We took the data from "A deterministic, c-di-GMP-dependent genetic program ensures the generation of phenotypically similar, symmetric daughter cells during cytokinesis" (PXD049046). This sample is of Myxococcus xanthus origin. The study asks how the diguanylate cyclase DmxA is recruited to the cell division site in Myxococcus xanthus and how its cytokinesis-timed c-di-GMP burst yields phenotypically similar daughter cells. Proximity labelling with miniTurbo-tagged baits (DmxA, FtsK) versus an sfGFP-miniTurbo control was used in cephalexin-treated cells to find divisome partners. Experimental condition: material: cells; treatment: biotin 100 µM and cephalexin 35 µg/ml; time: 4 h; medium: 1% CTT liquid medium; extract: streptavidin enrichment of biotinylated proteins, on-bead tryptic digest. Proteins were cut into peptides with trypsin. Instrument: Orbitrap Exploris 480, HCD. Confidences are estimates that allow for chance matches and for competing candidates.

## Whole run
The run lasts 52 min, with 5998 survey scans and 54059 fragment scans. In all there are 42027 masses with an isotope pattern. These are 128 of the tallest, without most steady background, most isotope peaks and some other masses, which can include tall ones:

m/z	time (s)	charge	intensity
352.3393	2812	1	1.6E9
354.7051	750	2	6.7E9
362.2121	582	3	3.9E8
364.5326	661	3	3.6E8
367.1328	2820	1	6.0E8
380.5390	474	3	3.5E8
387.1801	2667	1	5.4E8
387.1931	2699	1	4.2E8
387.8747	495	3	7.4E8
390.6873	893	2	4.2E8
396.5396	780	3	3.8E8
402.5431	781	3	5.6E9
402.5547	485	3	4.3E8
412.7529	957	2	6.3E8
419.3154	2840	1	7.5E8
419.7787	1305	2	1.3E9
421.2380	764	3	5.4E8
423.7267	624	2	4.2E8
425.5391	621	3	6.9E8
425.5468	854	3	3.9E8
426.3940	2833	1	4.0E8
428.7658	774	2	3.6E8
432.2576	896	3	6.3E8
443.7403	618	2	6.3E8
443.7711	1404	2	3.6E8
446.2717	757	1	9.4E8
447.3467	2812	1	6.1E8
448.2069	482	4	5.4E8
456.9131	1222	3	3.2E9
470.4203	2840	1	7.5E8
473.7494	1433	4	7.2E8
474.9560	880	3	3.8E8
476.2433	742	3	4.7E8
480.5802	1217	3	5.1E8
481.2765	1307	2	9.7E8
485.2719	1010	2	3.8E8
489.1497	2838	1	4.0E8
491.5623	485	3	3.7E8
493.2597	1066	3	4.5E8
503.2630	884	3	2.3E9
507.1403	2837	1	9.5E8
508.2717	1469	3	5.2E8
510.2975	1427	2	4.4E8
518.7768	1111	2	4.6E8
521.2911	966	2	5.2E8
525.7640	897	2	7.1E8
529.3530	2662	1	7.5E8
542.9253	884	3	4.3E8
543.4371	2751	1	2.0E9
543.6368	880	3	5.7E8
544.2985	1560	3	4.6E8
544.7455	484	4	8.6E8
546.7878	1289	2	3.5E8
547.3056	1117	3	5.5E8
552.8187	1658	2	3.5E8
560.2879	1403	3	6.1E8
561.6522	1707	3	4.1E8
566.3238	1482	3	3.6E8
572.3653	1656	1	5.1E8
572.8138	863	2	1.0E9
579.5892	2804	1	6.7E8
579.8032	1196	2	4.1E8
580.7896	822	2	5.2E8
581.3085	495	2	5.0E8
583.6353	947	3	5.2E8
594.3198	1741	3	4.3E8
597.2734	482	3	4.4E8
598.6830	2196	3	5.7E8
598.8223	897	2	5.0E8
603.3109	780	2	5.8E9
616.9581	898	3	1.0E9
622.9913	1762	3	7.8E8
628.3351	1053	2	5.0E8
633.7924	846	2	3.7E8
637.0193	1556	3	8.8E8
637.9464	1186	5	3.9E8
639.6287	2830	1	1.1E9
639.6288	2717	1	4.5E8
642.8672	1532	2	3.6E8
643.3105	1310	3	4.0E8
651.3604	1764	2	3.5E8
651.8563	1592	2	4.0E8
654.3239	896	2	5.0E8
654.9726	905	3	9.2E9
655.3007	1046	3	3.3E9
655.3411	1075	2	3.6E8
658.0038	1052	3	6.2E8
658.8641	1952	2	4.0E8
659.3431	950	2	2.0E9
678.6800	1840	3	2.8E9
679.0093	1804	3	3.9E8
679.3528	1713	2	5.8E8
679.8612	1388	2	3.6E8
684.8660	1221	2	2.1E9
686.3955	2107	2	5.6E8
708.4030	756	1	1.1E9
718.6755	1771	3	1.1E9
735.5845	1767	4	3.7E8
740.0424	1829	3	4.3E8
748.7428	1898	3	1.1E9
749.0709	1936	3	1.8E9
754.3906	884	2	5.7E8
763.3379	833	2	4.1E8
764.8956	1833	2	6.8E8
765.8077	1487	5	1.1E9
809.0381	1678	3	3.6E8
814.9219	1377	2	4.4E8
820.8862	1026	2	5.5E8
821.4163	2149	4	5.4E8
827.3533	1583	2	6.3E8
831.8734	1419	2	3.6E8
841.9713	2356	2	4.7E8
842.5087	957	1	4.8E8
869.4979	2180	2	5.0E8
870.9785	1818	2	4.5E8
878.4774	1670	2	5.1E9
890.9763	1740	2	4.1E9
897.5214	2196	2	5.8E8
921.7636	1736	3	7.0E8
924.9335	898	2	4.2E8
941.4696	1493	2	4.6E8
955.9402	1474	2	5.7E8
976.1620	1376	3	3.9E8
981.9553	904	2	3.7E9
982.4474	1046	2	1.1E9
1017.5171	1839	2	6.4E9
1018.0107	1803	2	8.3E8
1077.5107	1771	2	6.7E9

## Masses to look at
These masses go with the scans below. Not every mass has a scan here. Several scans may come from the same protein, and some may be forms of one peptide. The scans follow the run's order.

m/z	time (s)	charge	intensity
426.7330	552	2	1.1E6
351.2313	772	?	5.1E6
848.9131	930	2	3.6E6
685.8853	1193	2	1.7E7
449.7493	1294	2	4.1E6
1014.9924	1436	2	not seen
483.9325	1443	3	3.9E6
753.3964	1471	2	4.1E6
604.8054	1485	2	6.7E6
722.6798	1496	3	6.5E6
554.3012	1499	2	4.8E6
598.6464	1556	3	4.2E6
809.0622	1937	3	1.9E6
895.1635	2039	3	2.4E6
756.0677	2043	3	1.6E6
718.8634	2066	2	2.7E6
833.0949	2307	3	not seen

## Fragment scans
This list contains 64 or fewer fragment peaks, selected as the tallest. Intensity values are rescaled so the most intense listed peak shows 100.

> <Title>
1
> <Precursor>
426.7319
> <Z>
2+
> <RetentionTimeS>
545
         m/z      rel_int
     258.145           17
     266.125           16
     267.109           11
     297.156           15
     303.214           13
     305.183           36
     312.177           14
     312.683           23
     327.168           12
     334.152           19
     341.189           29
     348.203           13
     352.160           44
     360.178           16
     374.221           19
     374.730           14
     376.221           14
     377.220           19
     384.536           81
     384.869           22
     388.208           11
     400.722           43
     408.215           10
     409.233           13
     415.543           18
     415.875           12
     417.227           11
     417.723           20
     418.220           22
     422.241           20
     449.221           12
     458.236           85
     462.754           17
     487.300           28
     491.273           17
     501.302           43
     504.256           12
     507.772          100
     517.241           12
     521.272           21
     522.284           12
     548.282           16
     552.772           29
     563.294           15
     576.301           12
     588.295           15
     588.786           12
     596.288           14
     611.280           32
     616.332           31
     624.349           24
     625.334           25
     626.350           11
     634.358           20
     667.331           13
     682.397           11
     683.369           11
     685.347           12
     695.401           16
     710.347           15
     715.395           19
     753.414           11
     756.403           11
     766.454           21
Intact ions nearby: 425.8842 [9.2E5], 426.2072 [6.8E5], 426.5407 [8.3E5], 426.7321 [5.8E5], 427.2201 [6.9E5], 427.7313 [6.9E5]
Likeliest peptide: HVDPVTGK
Posterior probability: 99%
From: FAD-binding FR-type domain-containing protein (MXAN_5336, Q1D1I7)
Interpreted peaks:
- 305.183: y3
- 334.152: b3-H2O
- 352.160: b3
- 417.723: p-H2O++
- 418.220: p-NH3++
- 449.221: b4
- 501.302: y5
- 548.282: b5
- 616.332: y6
- 715.395: y7

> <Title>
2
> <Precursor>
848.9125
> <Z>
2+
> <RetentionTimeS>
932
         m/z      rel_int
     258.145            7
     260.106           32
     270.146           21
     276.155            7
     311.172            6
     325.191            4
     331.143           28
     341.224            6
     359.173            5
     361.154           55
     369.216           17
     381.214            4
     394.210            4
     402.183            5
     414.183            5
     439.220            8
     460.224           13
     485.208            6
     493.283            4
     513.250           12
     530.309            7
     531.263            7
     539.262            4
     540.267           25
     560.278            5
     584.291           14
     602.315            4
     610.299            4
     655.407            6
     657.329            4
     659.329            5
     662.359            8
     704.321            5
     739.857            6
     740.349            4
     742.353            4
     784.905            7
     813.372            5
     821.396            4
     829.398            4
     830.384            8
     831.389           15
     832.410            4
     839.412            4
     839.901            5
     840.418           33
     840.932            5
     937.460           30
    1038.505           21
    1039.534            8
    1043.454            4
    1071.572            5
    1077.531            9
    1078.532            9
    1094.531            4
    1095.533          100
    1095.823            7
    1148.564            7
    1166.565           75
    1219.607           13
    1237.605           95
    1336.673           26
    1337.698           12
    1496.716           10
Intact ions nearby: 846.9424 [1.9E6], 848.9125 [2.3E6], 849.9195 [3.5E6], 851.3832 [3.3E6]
Likeliest peptide: TVC[Carbamidomethyl]VAAGTSPNVTYEK
Posterior probability: 99%
From: FAD-binding FR-type domain-containing protein (MXAN_5336, Q1D1I7)
Interpreted peaks:
- 258.145: y2-H2O
- 260.106: int. VC[Carbamidomethyl]
- 276.155: y2
- 311.172: int. PNV
- 331.143: int. C[Carbamidomethyl]VA
- 359.173: int. VC[Carbamidomethyl]V
- 361.154: b3
- 402.183: int. C[Carbamidomethyl]VAA
- 439.220: y3
- 460.224: b4
- 513.250: b5-H2O
- 531.263: b5
- 539.262: y10-H2O++
- 540.267: y4
- 584.291: b6-H2O
- 610.299: y12-H2O++
- 659.329: b7
- 704.321: int. PNVTYE
- 739.857: y14-H2O++
- 740.349: y14-NH3++
- 742.353: b8-H2O
- 829.398: b9-H2O
- 832.410: y7-H2O
- 839.901: p-H2O++
- 937.460: y8
- 1038.505: y9
- 1077.531: y10-H2O
- 1078.532: y10-H2O iso1
- 1095.533: y10
- 1148.564: y11-H2O
- 1166.565: y11
- 1219.607: y12-H2O
- 1237.605: y12
- 1336.673: y13
- 1496.716: y14

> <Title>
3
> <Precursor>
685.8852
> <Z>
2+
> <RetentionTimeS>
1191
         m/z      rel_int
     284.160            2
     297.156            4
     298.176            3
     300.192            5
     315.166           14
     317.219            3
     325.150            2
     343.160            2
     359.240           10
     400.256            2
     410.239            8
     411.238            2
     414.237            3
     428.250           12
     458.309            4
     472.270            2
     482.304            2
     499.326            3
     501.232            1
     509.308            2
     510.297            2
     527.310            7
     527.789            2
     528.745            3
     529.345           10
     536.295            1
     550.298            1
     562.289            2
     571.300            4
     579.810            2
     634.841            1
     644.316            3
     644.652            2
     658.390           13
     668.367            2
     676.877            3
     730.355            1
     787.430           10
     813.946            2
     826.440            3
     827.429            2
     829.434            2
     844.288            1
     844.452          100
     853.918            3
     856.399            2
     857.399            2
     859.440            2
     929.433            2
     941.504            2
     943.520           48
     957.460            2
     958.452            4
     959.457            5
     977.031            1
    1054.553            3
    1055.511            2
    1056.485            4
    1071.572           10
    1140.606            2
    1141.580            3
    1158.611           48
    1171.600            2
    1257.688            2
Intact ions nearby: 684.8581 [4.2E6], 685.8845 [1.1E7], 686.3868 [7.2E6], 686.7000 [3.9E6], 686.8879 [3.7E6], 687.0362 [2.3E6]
Likeliest peptide: LVSQVGEEAVLAR
Posterior probability: 99%
From: FAD-binding FR-type domain-containing protein (MXAN_5336, Q1D1I7)
Interpreted peaks:
- 297.156: int. VSQ-H2O
- 300.192: b3
- 315.166: int. VSQ
- 359.240: y3
- 400.256: a4
- 410.239: b4-H2O
- 414.237: int. VSQV
- 428.250: b4
- 458.309: y4
- 509.308: b5-H2O
- 510.297: b5-NH3
- 529.345: y5
- 536.295: y10++
- 571.300: y11-NH3++
- 579.810: y11++
- 658.390: y6
- 676.877: p-H2O++
- 787.430: y7
- 826.440: y8-H2O
- 827.429: y8-NH3
- 844.452: y8
- 943.520: y9
- 1054.553: y10-NH3
- 1071.572: y10
- 1140.606: y11-H2O
- 1141.580: y11-NH3
- 1158.611: y11
- 1257.688: y12

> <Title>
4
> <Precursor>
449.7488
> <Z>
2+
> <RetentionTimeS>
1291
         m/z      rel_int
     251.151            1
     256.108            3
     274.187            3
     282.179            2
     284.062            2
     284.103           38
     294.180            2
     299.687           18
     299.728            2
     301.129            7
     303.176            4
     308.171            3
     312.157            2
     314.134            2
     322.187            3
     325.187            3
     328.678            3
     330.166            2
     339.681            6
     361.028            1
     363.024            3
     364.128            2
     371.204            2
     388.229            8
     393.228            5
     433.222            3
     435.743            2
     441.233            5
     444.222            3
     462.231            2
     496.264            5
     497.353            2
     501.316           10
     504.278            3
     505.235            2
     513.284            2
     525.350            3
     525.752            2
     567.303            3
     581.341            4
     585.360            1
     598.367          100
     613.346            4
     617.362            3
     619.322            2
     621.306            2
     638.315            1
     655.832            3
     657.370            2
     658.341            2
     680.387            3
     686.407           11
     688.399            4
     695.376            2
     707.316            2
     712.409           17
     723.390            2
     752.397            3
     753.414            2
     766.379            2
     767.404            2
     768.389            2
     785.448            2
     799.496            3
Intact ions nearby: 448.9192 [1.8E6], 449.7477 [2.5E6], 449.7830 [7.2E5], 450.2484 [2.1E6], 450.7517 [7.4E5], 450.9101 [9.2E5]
Likeliest peptide: WNPLNVR
Posterior probability: 99%
From: FAD-binding FR-type domain-containing protein (MXAN_5336, Q1D1I7)
Interpreted peaks:
- 274.187: y2
- 284.103: b2-NH3
- 299.687: y5++
- 301.129: b2
- 325.187: int. NPL
- 371.204: y3-NH3
- 388.229: y3
- 441.233: p-NH3++
- 501.316: y4
- 581.341: y5-NH3
- 598.367: y5
- 712.409: y6

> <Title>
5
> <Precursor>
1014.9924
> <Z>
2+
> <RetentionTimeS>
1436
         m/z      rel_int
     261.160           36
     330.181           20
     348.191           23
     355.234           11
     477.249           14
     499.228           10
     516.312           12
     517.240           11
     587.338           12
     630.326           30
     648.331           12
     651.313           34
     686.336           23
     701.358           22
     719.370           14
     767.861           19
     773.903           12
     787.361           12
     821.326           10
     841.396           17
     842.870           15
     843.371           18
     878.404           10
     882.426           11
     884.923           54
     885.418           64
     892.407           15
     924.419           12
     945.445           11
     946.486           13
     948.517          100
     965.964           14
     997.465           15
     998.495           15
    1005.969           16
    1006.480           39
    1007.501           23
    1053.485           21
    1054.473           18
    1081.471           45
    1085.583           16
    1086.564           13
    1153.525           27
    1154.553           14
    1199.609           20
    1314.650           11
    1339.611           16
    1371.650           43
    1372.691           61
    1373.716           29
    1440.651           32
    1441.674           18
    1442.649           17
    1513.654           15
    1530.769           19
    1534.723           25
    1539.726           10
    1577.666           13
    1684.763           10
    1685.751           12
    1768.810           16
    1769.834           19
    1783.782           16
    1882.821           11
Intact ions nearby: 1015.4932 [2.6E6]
Likeliest peptide: FISFYGDNHPTYAGNVVK
Posterior probability: 99%
From: FAD-binding FR-type domain-containing protein (MXAN_5336, Q1D1I7)
Interpreted peaks:
- 261.160: b2
- 330.181: b3-H2O
- 348.191: b3
- 477.249: b4-H2O
- 499.228: int. HPTY
- 516.312: y5
- 686.336: y13++
- 767.861: y14++
- 841.396: y15++
- 842.870: b15++
- 843.371: b15++ iso1
- 884.923: y16++
- 885.418: y16++ iso1
- 892.407: b16++
- 948.517: y9
- 1006.480: p-NH3++
- 1081.471: b9
- 1085.583: y10
- 1199.609: y11
- 1314.650: y12
- 1371.650: y13
- 1442.649: b12
- 1513.654: b13
- 1534.723: y14
- 1684.763: b15
- 1768.810: y16
- 1783.782: b16
Another precursor seems to contribute: SC[Carbamidomethyl]ENVTWTQC[Carbamidomethyl]LPYTDR, 2+, precursor 1015.44. Ions: y7 924.419, y9 1153.525, y10 1339.611, y11 1440.651, y12 1539.726

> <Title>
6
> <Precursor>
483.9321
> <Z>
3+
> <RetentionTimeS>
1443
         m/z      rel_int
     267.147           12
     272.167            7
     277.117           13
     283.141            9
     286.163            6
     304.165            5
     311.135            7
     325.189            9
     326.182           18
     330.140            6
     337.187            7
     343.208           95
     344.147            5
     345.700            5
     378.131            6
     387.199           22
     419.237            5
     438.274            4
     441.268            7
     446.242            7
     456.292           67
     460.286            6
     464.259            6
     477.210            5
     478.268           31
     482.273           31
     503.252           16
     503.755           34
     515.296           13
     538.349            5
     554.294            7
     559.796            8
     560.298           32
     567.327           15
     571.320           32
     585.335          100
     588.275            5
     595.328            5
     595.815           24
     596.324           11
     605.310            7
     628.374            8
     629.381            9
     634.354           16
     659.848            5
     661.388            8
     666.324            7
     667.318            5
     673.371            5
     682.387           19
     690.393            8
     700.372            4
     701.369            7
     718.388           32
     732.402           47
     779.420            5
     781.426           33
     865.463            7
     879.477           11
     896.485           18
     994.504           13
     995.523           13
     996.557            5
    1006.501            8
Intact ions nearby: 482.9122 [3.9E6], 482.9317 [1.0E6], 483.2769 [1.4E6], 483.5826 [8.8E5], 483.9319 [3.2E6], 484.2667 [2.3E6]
Likeliest peptide: LKGSGQFFELPAR
Posterior probability: 90%
From: FAD-binding FR-type domain-containing protein (MXAN_5336, Q1D1I7)
Interpreted peaks:
- 277.117: int. FE
- 286.163: b6++
- 326.182: y3-NH3
- 330.140: int. GSGQ
- 343.208: y3
- 456.292: y4
- 554.294: b10++
- 567.327: y5-H2O
- 571.320: b6
- 585.335: y5
- 659.848: y12-H2O++
- 690.393: a7
- 700.372: b7-H2O
- 718.388: b7
- 732.402: y6
- 865.463: b8
- 879.477: y7
- 994.504: b9

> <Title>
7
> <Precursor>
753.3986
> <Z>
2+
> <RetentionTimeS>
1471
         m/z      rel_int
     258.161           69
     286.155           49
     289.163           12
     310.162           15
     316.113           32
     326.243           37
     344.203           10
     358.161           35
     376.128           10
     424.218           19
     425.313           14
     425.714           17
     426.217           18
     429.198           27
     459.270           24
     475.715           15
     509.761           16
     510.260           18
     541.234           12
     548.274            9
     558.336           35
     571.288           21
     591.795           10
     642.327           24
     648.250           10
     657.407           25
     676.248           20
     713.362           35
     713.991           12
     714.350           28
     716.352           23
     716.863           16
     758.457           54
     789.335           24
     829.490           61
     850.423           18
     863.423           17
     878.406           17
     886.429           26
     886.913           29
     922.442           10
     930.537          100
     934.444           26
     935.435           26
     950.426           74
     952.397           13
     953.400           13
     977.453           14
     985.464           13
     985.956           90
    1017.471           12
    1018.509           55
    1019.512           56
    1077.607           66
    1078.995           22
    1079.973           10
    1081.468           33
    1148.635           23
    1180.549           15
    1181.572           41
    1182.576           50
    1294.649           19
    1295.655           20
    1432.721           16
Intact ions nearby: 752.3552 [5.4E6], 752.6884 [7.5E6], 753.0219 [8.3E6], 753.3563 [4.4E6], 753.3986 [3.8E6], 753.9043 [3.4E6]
Likeliest peptide: LDEAFTATVVAVNR
Posterior probability: 99%
From: FAD-binding FR-type domain-containing protein (MXAN_5336, Q1D1I7)
Interpreted peaks:
- 289.163: y2
- 316.113: int. DEA
- 358.161: b3
- 429.198: b4
- 459.270: y4
- 558.336: y5
- 657.407: y6
- 758.457: y7
- 829.490: y8
- 930.537: y9
- 1077.607: y10
- 1148.635: y11
Another precursor seems to contribute: VWTNC[Carbamidomethyl]YHIYPAHAAFGGYK, 3+, precursor 752.35. Ions: b2 286.155, y4 424.218, y5 571.288, y6 642.327, y7 713.362, y8 850.423, y10 1018.509, y11 1181.572

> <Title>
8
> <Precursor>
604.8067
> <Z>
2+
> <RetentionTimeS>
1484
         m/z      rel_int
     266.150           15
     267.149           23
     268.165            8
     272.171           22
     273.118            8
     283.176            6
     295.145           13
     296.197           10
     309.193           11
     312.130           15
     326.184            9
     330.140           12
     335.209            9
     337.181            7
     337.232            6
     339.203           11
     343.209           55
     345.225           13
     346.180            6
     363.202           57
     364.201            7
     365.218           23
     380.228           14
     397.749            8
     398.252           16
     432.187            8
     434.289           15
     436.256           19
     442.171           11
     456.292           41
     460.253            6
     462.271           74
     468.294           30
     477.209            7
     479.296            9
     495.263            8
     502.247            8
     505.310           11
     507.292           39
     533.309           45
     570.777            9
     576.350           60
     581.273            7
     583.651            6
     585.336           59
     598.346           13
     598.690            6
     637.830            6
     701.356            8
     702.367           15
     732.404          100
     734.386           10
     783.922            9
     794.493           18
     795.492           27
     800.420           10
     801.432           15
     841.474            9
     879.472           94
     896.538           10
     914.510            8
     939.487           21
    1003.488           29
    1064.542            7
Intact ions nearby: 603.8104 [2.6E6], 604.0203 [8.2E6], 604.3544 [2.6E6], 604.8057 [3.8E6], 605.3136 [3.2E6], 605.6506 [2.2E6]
Against scan 6, this peptide measures about 241.18 Da lighter. Shared peaks include that scan's y3, y4, y5, y6 and y7. Moved by the same mass: scan 6's b6 to 330.140 (b4 here), b7 to 477.209 (b5 here).
Likeliest peptide: GSGQFFELPAR
Posterior probability: 99%
From: FAD-binding FR-type domain-containing protein (MXAN_5336, Q1D1I7)
Interpreted peaks:
- 273.118: int. SGQ
- 312.130: b4-H2O
- 326.184: y3-NH3
- 330.140: b4
- 343.209: y3
- 456.292: y4
- 477.209: b5
- 495.263: y8-H2O++
- 585.336: y5
- 732.404: y6
- 879.472: y7
- 1064.542: y9

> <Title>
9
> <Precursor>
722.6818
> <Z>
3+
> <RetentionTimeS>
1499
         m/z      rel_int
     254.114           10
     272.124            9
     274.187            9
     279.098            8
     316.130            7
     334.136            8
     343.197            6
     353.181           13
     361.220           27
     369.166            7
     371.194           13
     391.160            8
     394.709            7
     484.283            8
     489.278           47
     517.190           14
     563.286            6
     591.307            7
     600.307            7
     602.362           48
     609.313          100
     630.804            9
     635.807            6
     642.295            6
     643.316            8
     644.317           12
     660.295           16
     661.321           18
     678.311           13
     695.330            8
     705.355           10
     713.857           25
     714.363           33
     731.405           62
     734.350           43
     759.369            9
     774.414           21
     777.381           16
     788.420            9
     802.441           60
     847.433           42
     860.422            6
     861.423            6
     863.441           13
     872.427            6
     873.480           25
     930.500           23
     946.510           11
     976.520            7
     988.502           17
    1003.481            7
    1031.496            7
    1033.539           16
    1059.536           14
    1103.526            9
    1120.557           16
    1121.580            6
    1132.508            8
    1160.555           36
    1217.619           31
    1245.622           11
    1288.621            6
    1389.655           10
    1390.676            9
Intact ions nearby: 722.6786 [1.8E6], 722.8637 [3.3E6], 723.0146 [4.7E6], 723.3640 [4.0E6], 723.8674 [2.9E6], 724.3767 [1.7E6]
Likeliest peptide: DAFGSSLVTQGDDAAELQSVR
Posterior probability: 50%
Also possible: DAFGSSLVTQGDDAAEIQSVR, 50%
From: FAD-binding FR-type domain-containing protein (MXAN_5336, Q1D1I7)
Interpreted peaks for the leading candidate:
- 254.114: int. AAE-H2O
- 272.124: int. AAE
- 274.187: y2
- 316.130: b3-H2O
- 334.136: b3
- 353.181: int. ELQ-H2O
- 361.220: y3
- 371.194: int. ELQ
- 391.160: b4
- 489.278: y4
- 602.362: y5
- 635.807: y12-H2O++
- 660.295: b7-H2O
- 678.311: b7
- 695.330: y13++
- 731.405: y6
- 759.369: b8-H2O
- 777.381: b8
- 802.441: y7
- 860.422: b9-H2O
- 861.423: b9-H2O iso1
- 873.480: y8
- 988.502: y9
- 1103.526: y10
- 1160.555: y11
- 1288.621: y12
- 1389.655: y13
Another precursor seems to contribute: EVPSSVIGEEIMR, 2+, precursor 723.37. Ions: y6 734.350, y7 847.433, y9 1033.539, y11 1217.619

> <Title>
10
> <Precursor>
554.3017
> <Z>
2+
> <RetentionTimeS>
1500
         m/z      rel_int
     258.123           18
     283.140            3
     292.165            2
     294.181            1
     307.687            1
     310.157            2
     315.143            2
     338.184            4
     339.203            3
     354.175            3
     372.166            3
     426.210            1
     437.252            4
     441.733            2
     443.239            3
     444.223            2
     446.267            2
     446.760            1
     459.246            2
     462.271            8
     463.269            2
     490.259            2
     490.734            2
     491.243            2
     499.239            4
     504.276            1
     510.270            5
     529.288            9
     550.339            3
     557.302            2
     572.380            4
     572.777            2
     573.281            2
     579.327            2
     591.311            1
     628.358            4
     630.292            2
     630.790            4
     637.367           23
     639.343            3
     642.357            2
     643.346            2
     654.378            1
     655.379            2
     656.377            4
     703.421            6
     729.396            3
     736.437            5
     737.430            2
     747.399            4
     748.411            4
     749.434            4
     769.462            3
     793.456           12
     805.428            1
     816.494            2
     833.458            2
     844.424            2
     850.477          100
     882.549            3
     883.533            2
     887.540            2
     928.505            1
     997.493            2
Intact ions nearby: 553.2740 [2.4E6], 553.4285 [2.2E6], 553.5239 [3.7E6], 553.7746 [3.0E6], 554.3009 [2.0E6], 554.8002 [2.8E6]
Likeliest peptide: AWGGVSLVYR
Posterior probability: 99%
From: FAD-binding FR-type domain-containing protein (MXAN_5336, Q1D1I7)
Interpreted peaks:
- 258.123: b2
- 315.143: b3
- 338.184: y2
- 372.166: b4
- 437.252: y3
- 510.270: y9-NH3++
- 550.339: y4
- 637.367: y5
- 736.437: y6
- 793.456: y7
- 833.458: y8-NH3
- 850.477: y8

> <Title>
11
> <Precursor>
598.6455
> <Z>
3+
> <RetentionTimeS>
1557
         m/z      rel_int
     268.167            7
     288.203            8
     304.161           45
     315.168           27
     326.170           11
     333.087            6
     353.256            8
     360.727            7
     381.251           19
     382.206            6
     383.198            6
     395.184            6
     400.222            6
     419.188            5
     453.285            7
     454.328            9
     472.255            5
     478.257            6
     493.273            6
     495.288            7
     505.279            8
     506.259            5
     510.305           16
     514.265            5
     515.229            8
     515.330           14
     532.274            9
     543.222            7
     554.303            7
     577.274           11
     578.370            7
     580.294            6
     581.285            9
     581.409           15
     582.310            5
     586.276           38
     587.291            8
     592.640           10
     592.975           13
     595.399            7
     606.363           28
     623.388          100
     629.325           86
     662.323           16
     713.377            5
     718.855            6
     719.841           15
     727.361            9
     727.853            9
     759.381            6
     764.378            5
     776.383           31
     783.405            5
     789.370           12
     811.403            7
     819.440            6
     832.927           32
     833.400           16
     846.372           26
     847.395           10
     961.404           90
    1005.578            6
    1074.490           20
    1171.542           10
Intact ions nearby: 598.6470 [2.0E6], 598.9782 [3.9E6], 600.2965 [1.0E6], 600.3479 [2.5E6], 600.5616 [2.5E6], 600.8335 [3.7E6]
Likeliest peptide: KNPLGIPLN[Deamidated]GC[Carbamidomethyl]PLDER
Posterior probability: 99%
From: FAD-binding FR-type domain-containing protein (MXAN_5336, Q1D1I7)
Interpreted peaks:
- 268.167: int. PLG
- 304.161: y2
- 315.168: y5++
- 326.170: int. PLN[Deamidated]
- 333.087: int. N[Deamidated]GC[Carbamidomethyl]
- 360.727: b7++
- 381.251: int. PLGI
- 382.206: int. NPLG
- 395.184: y6++
- 419.188: y3
- 453.285: b4
- 493.273: b5-NH3
- 510.305: b5
- 514.265: y4-H2O
- 532.274: y4
- 543.222: int. PLN[Deamidated]GC[Carbamidomethyl]
- 577.274: y10-H2O++
- 586.276: y10++
- 592.640: p-H2O+++
- 592.975: p-NH3+++
- 606.363: b6-NH3
- 623.388: b6
- 629.325: y5
- 662.323: y12-H2O++
- 718.855: y13-H2O++
- 776.383: y14++
- 789.370: y6
- 846.372: y7
- 961.404: y8
- 1005.578: b10
- 1074.490: y9
- 1171.542: y10

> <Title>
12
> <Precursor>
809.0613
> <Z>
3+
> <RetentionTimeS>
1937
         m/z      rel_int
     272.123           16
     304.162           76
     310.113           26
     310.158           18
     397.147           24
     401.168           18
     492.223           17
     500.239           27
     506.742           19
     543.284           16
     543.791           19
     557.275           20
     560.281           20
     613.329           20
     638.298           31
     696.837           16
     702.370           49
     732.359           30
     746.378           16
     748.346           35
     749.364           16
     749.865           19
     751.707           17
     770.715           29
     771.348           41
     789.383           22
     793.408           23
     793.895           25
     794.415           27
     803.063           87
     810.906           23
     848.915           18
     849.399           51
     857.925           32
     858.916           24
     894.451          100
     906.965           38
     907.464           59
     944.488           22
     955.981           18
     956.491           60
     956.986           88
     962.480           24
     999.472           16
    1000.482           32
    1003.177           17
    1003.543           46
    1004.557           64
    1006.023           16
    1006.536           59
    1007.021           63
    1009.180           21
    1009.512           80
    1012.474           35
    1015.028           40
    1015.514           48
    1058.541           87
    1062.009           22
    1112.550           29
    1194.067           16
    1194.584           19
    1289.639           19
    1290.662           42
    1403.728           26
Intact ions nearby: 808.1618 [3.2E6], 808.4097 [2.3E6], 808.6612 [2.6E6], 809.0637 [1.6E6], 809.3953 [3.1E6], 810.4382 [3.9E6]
Likeliest peptide: N[Deamidated]GHSLQPIRDWSALTSELDER
Posterior probability: 95%
From: FAD-binding FR-type domain-containing protein (MXAN_5336, Q1D1I7)
Interpreted peaks:
- 304.162: y2
- 310.113: b3
- 397.147: b4
- 492.223: b5-H2O
- 560.281: b10++
- 638.298: b6
- 696.837: b12++
- 732.359: b13++
- 748.346: y6
- 789.383: y13++
- 803.063: p-H2O+++
- 849.399: y7
- 894.451: y15++
- 962.480: y8
- 1006.023: y17-H2O++
- 1015.028: y17++
- 1015.514: y9-H2O
- 1058.541: y18++

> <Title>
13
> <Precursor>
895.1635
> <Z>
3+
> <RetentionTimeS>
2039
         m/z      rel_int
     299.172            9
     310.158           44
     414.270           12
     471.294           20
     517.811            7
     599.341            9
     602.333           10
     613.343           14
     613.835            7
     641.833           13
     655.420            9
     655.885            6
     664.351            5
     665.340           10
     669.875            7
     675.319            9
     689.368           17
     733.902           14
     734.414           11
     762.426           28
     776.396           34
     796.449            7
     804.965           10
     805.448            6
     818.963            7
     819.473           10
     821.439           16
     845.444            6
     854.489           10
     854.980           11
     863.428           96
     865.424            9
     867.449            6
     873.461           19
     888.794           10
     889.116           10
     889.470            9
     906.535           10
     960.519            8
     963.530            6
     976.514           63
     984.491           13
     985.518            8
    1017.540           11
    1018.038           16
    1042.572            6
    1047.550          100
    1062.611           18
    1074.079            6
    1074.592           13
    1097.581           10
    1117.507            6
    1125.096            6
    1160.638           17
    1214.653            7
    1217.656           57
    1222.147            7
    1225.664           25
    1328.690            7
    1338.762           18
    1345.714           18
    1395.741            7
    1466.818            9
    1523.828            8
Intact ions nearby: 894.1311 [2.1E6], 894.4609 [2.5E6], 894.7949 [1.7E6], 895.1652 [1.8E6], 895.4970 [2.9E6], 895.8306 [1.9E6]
Likeliest peptide: none found

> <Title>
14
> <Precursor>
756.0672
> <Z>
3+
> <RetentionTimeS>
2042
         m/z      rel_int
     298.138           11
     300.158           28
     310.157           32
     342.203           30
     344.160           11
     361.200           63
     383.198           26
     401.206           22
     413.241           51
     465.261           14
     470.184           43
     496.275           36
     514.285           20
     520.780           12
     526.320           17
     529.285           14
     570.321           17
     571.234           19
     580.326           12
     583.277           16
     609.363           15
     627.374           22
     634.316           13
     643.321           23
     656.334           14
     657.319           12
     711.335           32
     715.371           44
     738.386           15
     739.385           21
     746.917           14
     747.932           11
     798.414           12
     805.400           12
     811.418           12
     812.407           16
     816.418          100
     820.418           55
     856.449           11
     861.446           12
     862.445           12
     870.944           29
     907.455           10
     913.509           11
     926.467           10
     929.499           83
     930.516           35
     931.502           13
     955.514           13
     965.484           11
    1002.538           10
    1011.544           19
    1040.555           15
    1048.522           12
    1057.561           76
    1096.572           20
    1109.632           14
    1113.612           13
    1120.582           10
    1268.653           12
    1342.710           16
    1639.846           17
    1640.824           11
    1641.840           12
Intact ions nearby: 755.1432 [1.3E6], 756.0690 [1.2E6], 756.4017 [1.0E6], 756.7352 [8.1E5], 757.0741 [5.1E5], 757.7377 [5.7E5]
Likeliest peptide: IIDALTPAEGDIQLTK[Biotin]WR
Posterior probability: 90%
From: isochorismatase (HNV28_00775, A0A7Y4ID15)
Interpreted peaks:
- 300.158: int. IDA
- 342.203: b3
- 361.200: y2
- 401.206: int. DALT
- 413.241: b4
- 465.261: y5++
- 520.780: y6-NH3++
- 526.320: b5
- 529.285: y6++
- 583.277: int. PAEGDI
- 609.363: b6-H2O
- 627.374: b6
- 715.371: y3
- 798.414: y4-H2O
- 811.418: y12-H2O++
- 816.418: y4
- 820.418: y12++
- 870.944: y13++
- 929.499: y5
- 1057.561: y6
- 1268.653: y8-NH3
- 1342.710: y9
- 1639.846: y12

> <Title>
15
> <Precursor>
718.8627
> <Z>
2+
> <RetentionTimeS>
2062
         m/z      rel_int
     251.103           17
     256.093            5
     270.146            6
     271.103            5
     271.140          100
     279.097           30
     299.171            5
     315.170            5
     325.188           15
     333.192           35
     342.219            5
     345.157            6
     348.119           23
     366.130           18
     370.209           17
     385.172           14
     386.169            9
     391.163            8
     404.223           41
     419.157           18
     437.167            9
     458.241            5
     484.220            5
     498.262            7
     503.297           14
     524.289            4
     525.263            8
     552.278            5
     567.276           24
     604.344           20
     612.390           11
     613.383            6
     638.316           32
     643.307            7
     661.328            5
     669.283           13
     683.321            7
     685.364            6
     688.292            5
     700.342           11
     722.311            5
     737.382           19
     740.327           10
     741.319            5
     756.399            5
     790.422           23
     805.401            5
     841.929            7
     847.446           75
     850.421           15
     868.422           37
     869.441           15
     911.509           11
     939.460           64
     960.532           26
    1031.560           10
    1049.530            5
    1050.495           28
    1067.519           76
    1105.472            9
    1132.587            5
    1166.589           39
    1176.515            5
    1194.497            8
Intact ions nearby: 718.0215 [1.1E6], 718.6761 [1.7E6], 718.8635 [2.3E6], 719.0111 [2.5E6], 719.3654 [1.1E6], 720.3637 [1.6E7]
Likeliest peptide: GNVVQAMVAYAEGK
Posterior probability: 99%
From: FAD-binding FR-type domain-containing protein (MXAN_5336, Q1D1I7)
Interpreted peaks:
- 271.140: b3
- 299.171: int. VQA
- 315.170: y3-H2O
- 370.209: b4
- 498.262: b5
- 525.263: y10-H2O++
- 552.278: b6-NH3
- 567.276: y5
- 638.316: y6
- 683.321: b7-NH3
- 700.342: b7
- 737.382: y7
- 850.421: y8-H2O
- 868.422: y8
- 939.460: y9
- 1050.495: y10-NH3
- 1067.519: y10
- 1166.589: y11
Another precursor seems to contribute: YDSAPATDGSGTALGWTVAWK, 3+, precursor 718.68. Ions: b2 279.097, y2 333.192, b3 366.130, b4 437.167, y4 503.297, y5 604.344, y6 790.422, y7 847.446, y8 960.532, y9 1031.560, b13 1194.497

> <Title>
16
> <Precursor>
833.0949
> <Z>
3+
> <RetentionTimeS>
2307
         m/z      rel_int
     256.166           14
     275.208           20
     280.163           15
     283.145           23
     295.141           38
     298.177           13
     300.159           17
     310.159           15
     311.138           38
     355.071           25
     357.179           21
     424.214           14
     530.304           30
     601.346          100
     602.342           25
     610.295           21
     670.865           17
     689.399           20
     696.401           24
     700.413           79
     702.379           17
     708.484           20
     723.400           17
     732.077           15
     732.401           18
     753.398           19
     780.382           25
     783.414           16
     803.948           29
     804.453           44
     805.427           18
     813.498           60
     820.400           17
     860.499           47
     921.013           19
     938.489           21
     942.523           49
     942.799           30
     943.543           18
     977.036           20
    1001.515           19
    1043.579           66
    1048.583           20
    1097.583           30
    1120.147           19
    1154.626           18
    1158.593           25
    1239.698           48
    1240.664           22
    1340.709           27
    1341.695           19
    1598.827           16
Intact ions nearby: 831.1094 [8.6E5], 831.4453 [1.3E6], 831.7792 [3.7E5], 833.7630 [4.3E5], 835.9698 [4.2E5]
Likeliest peptide: YFVEAFTQGQSPVTELVANIQR
Posterior probability: 90%
From: isochorismatase (HNV28_00775, A0A7Y4ID15)
Interpreted peaks:
- 280.163: int. PVT-H2O
- 283.145: a2
- 298.177: int. PVT
- 311.138: b2
- 530.304: y4
- 601.346: y5
- 610.295: b5
- 700.413: y6
- 813.498: y7
- 942.523: y8
- 1043.579: y9
- 1158.593: y21-H2O++
- 1239.698: y11

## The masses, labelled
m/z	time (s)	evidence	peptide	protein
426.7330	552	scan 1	HVDPVTGK	FAD-binding FR-type domain-containing protein (Q1D1I7)
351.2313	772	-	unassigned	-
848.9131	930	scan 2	TVC[Carbamidomethyl]VAAGTSPNVTYEK	FAD-binding FR-type domain-containing protein (Q1D1I7)
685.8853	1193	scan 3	LVSQVGEEAVLAR	FAD-binding FR-type domain-containing protein (Q1D1I7)
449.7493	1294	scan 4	WNPLNVR	FAD-binding FR-type domain-containing protein (Q1D1I7)
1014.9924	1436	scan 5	FISFYGDNHPTYAGNVVK	FAD-binding FR-type domain-containing protein (Q1D1I7)
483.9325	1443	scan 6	LKGSGQFFELPAR	FAD-binding FR-type domain-containing protein (Q1D1I7)
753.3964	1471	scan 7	LDEAFTATVVAVNR	FAD-binding FR-type domain-containing protein (Q1D1I7)
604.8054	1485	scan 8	GSGQFFELPAR	FAD-binding FR-type domain-containing protein (Q1D1I7)
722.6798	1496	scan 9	DAFGSSLVTQGDDAAELQSVR (I or L uncertain)	FAD-binding FR-type domain-containing protein (Q1D1I7)
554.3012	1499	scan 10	AWGGVSLVYR	FAD-binding FR-type domain-containing protein (Q1D1I7)
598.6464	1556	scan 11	KNPLGIPLN[Deamidated]GC[Carbamidomethyl]PLDER	FAD-binding FR-type domain-containing protein (Q1D1I7)
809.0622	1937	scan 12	N[Deamidated]GHSLQPIRDWSALTSELDER	FAD-binding FR-type domain-containing protein (Q1D1I7)
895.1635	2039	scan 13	unassigned	-
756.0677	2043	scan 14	IIDALTPAEGDIQLTK[Biotin]WR	isochorismatase (A0A7Y4ID15)
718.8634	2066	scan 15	GNVVQAMVAYAEGK	FAD-binding FR-type domain-containing protein (Q1D1I7)
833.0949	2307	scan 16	YFVEAFTQGQSPVTELVANIQR	isochorismatase (A0A7Y4ID15)

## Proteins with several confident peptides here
- Scans 1, 2, 3, 4, 5, 6, 7, 8, 9, 10, 11, 12 and 15: 13 peptides of FAD-binding FR-type domain-containing protein (MXAN_5336, Q1D1I7). These scans cover residues 211-231, 346-361, 440-446, 500-520, 666-678, 719-728, 786-814, 868-885, 930-943, 1118-1131 and 1199-1206 of its 1259 residues.
- Scans 14 and 16: 2 peptides of isochorismatase (HNV28_00775, A0A7Y4ID15). These scans cover residues 41-62 and 108-125 of its 299 residues.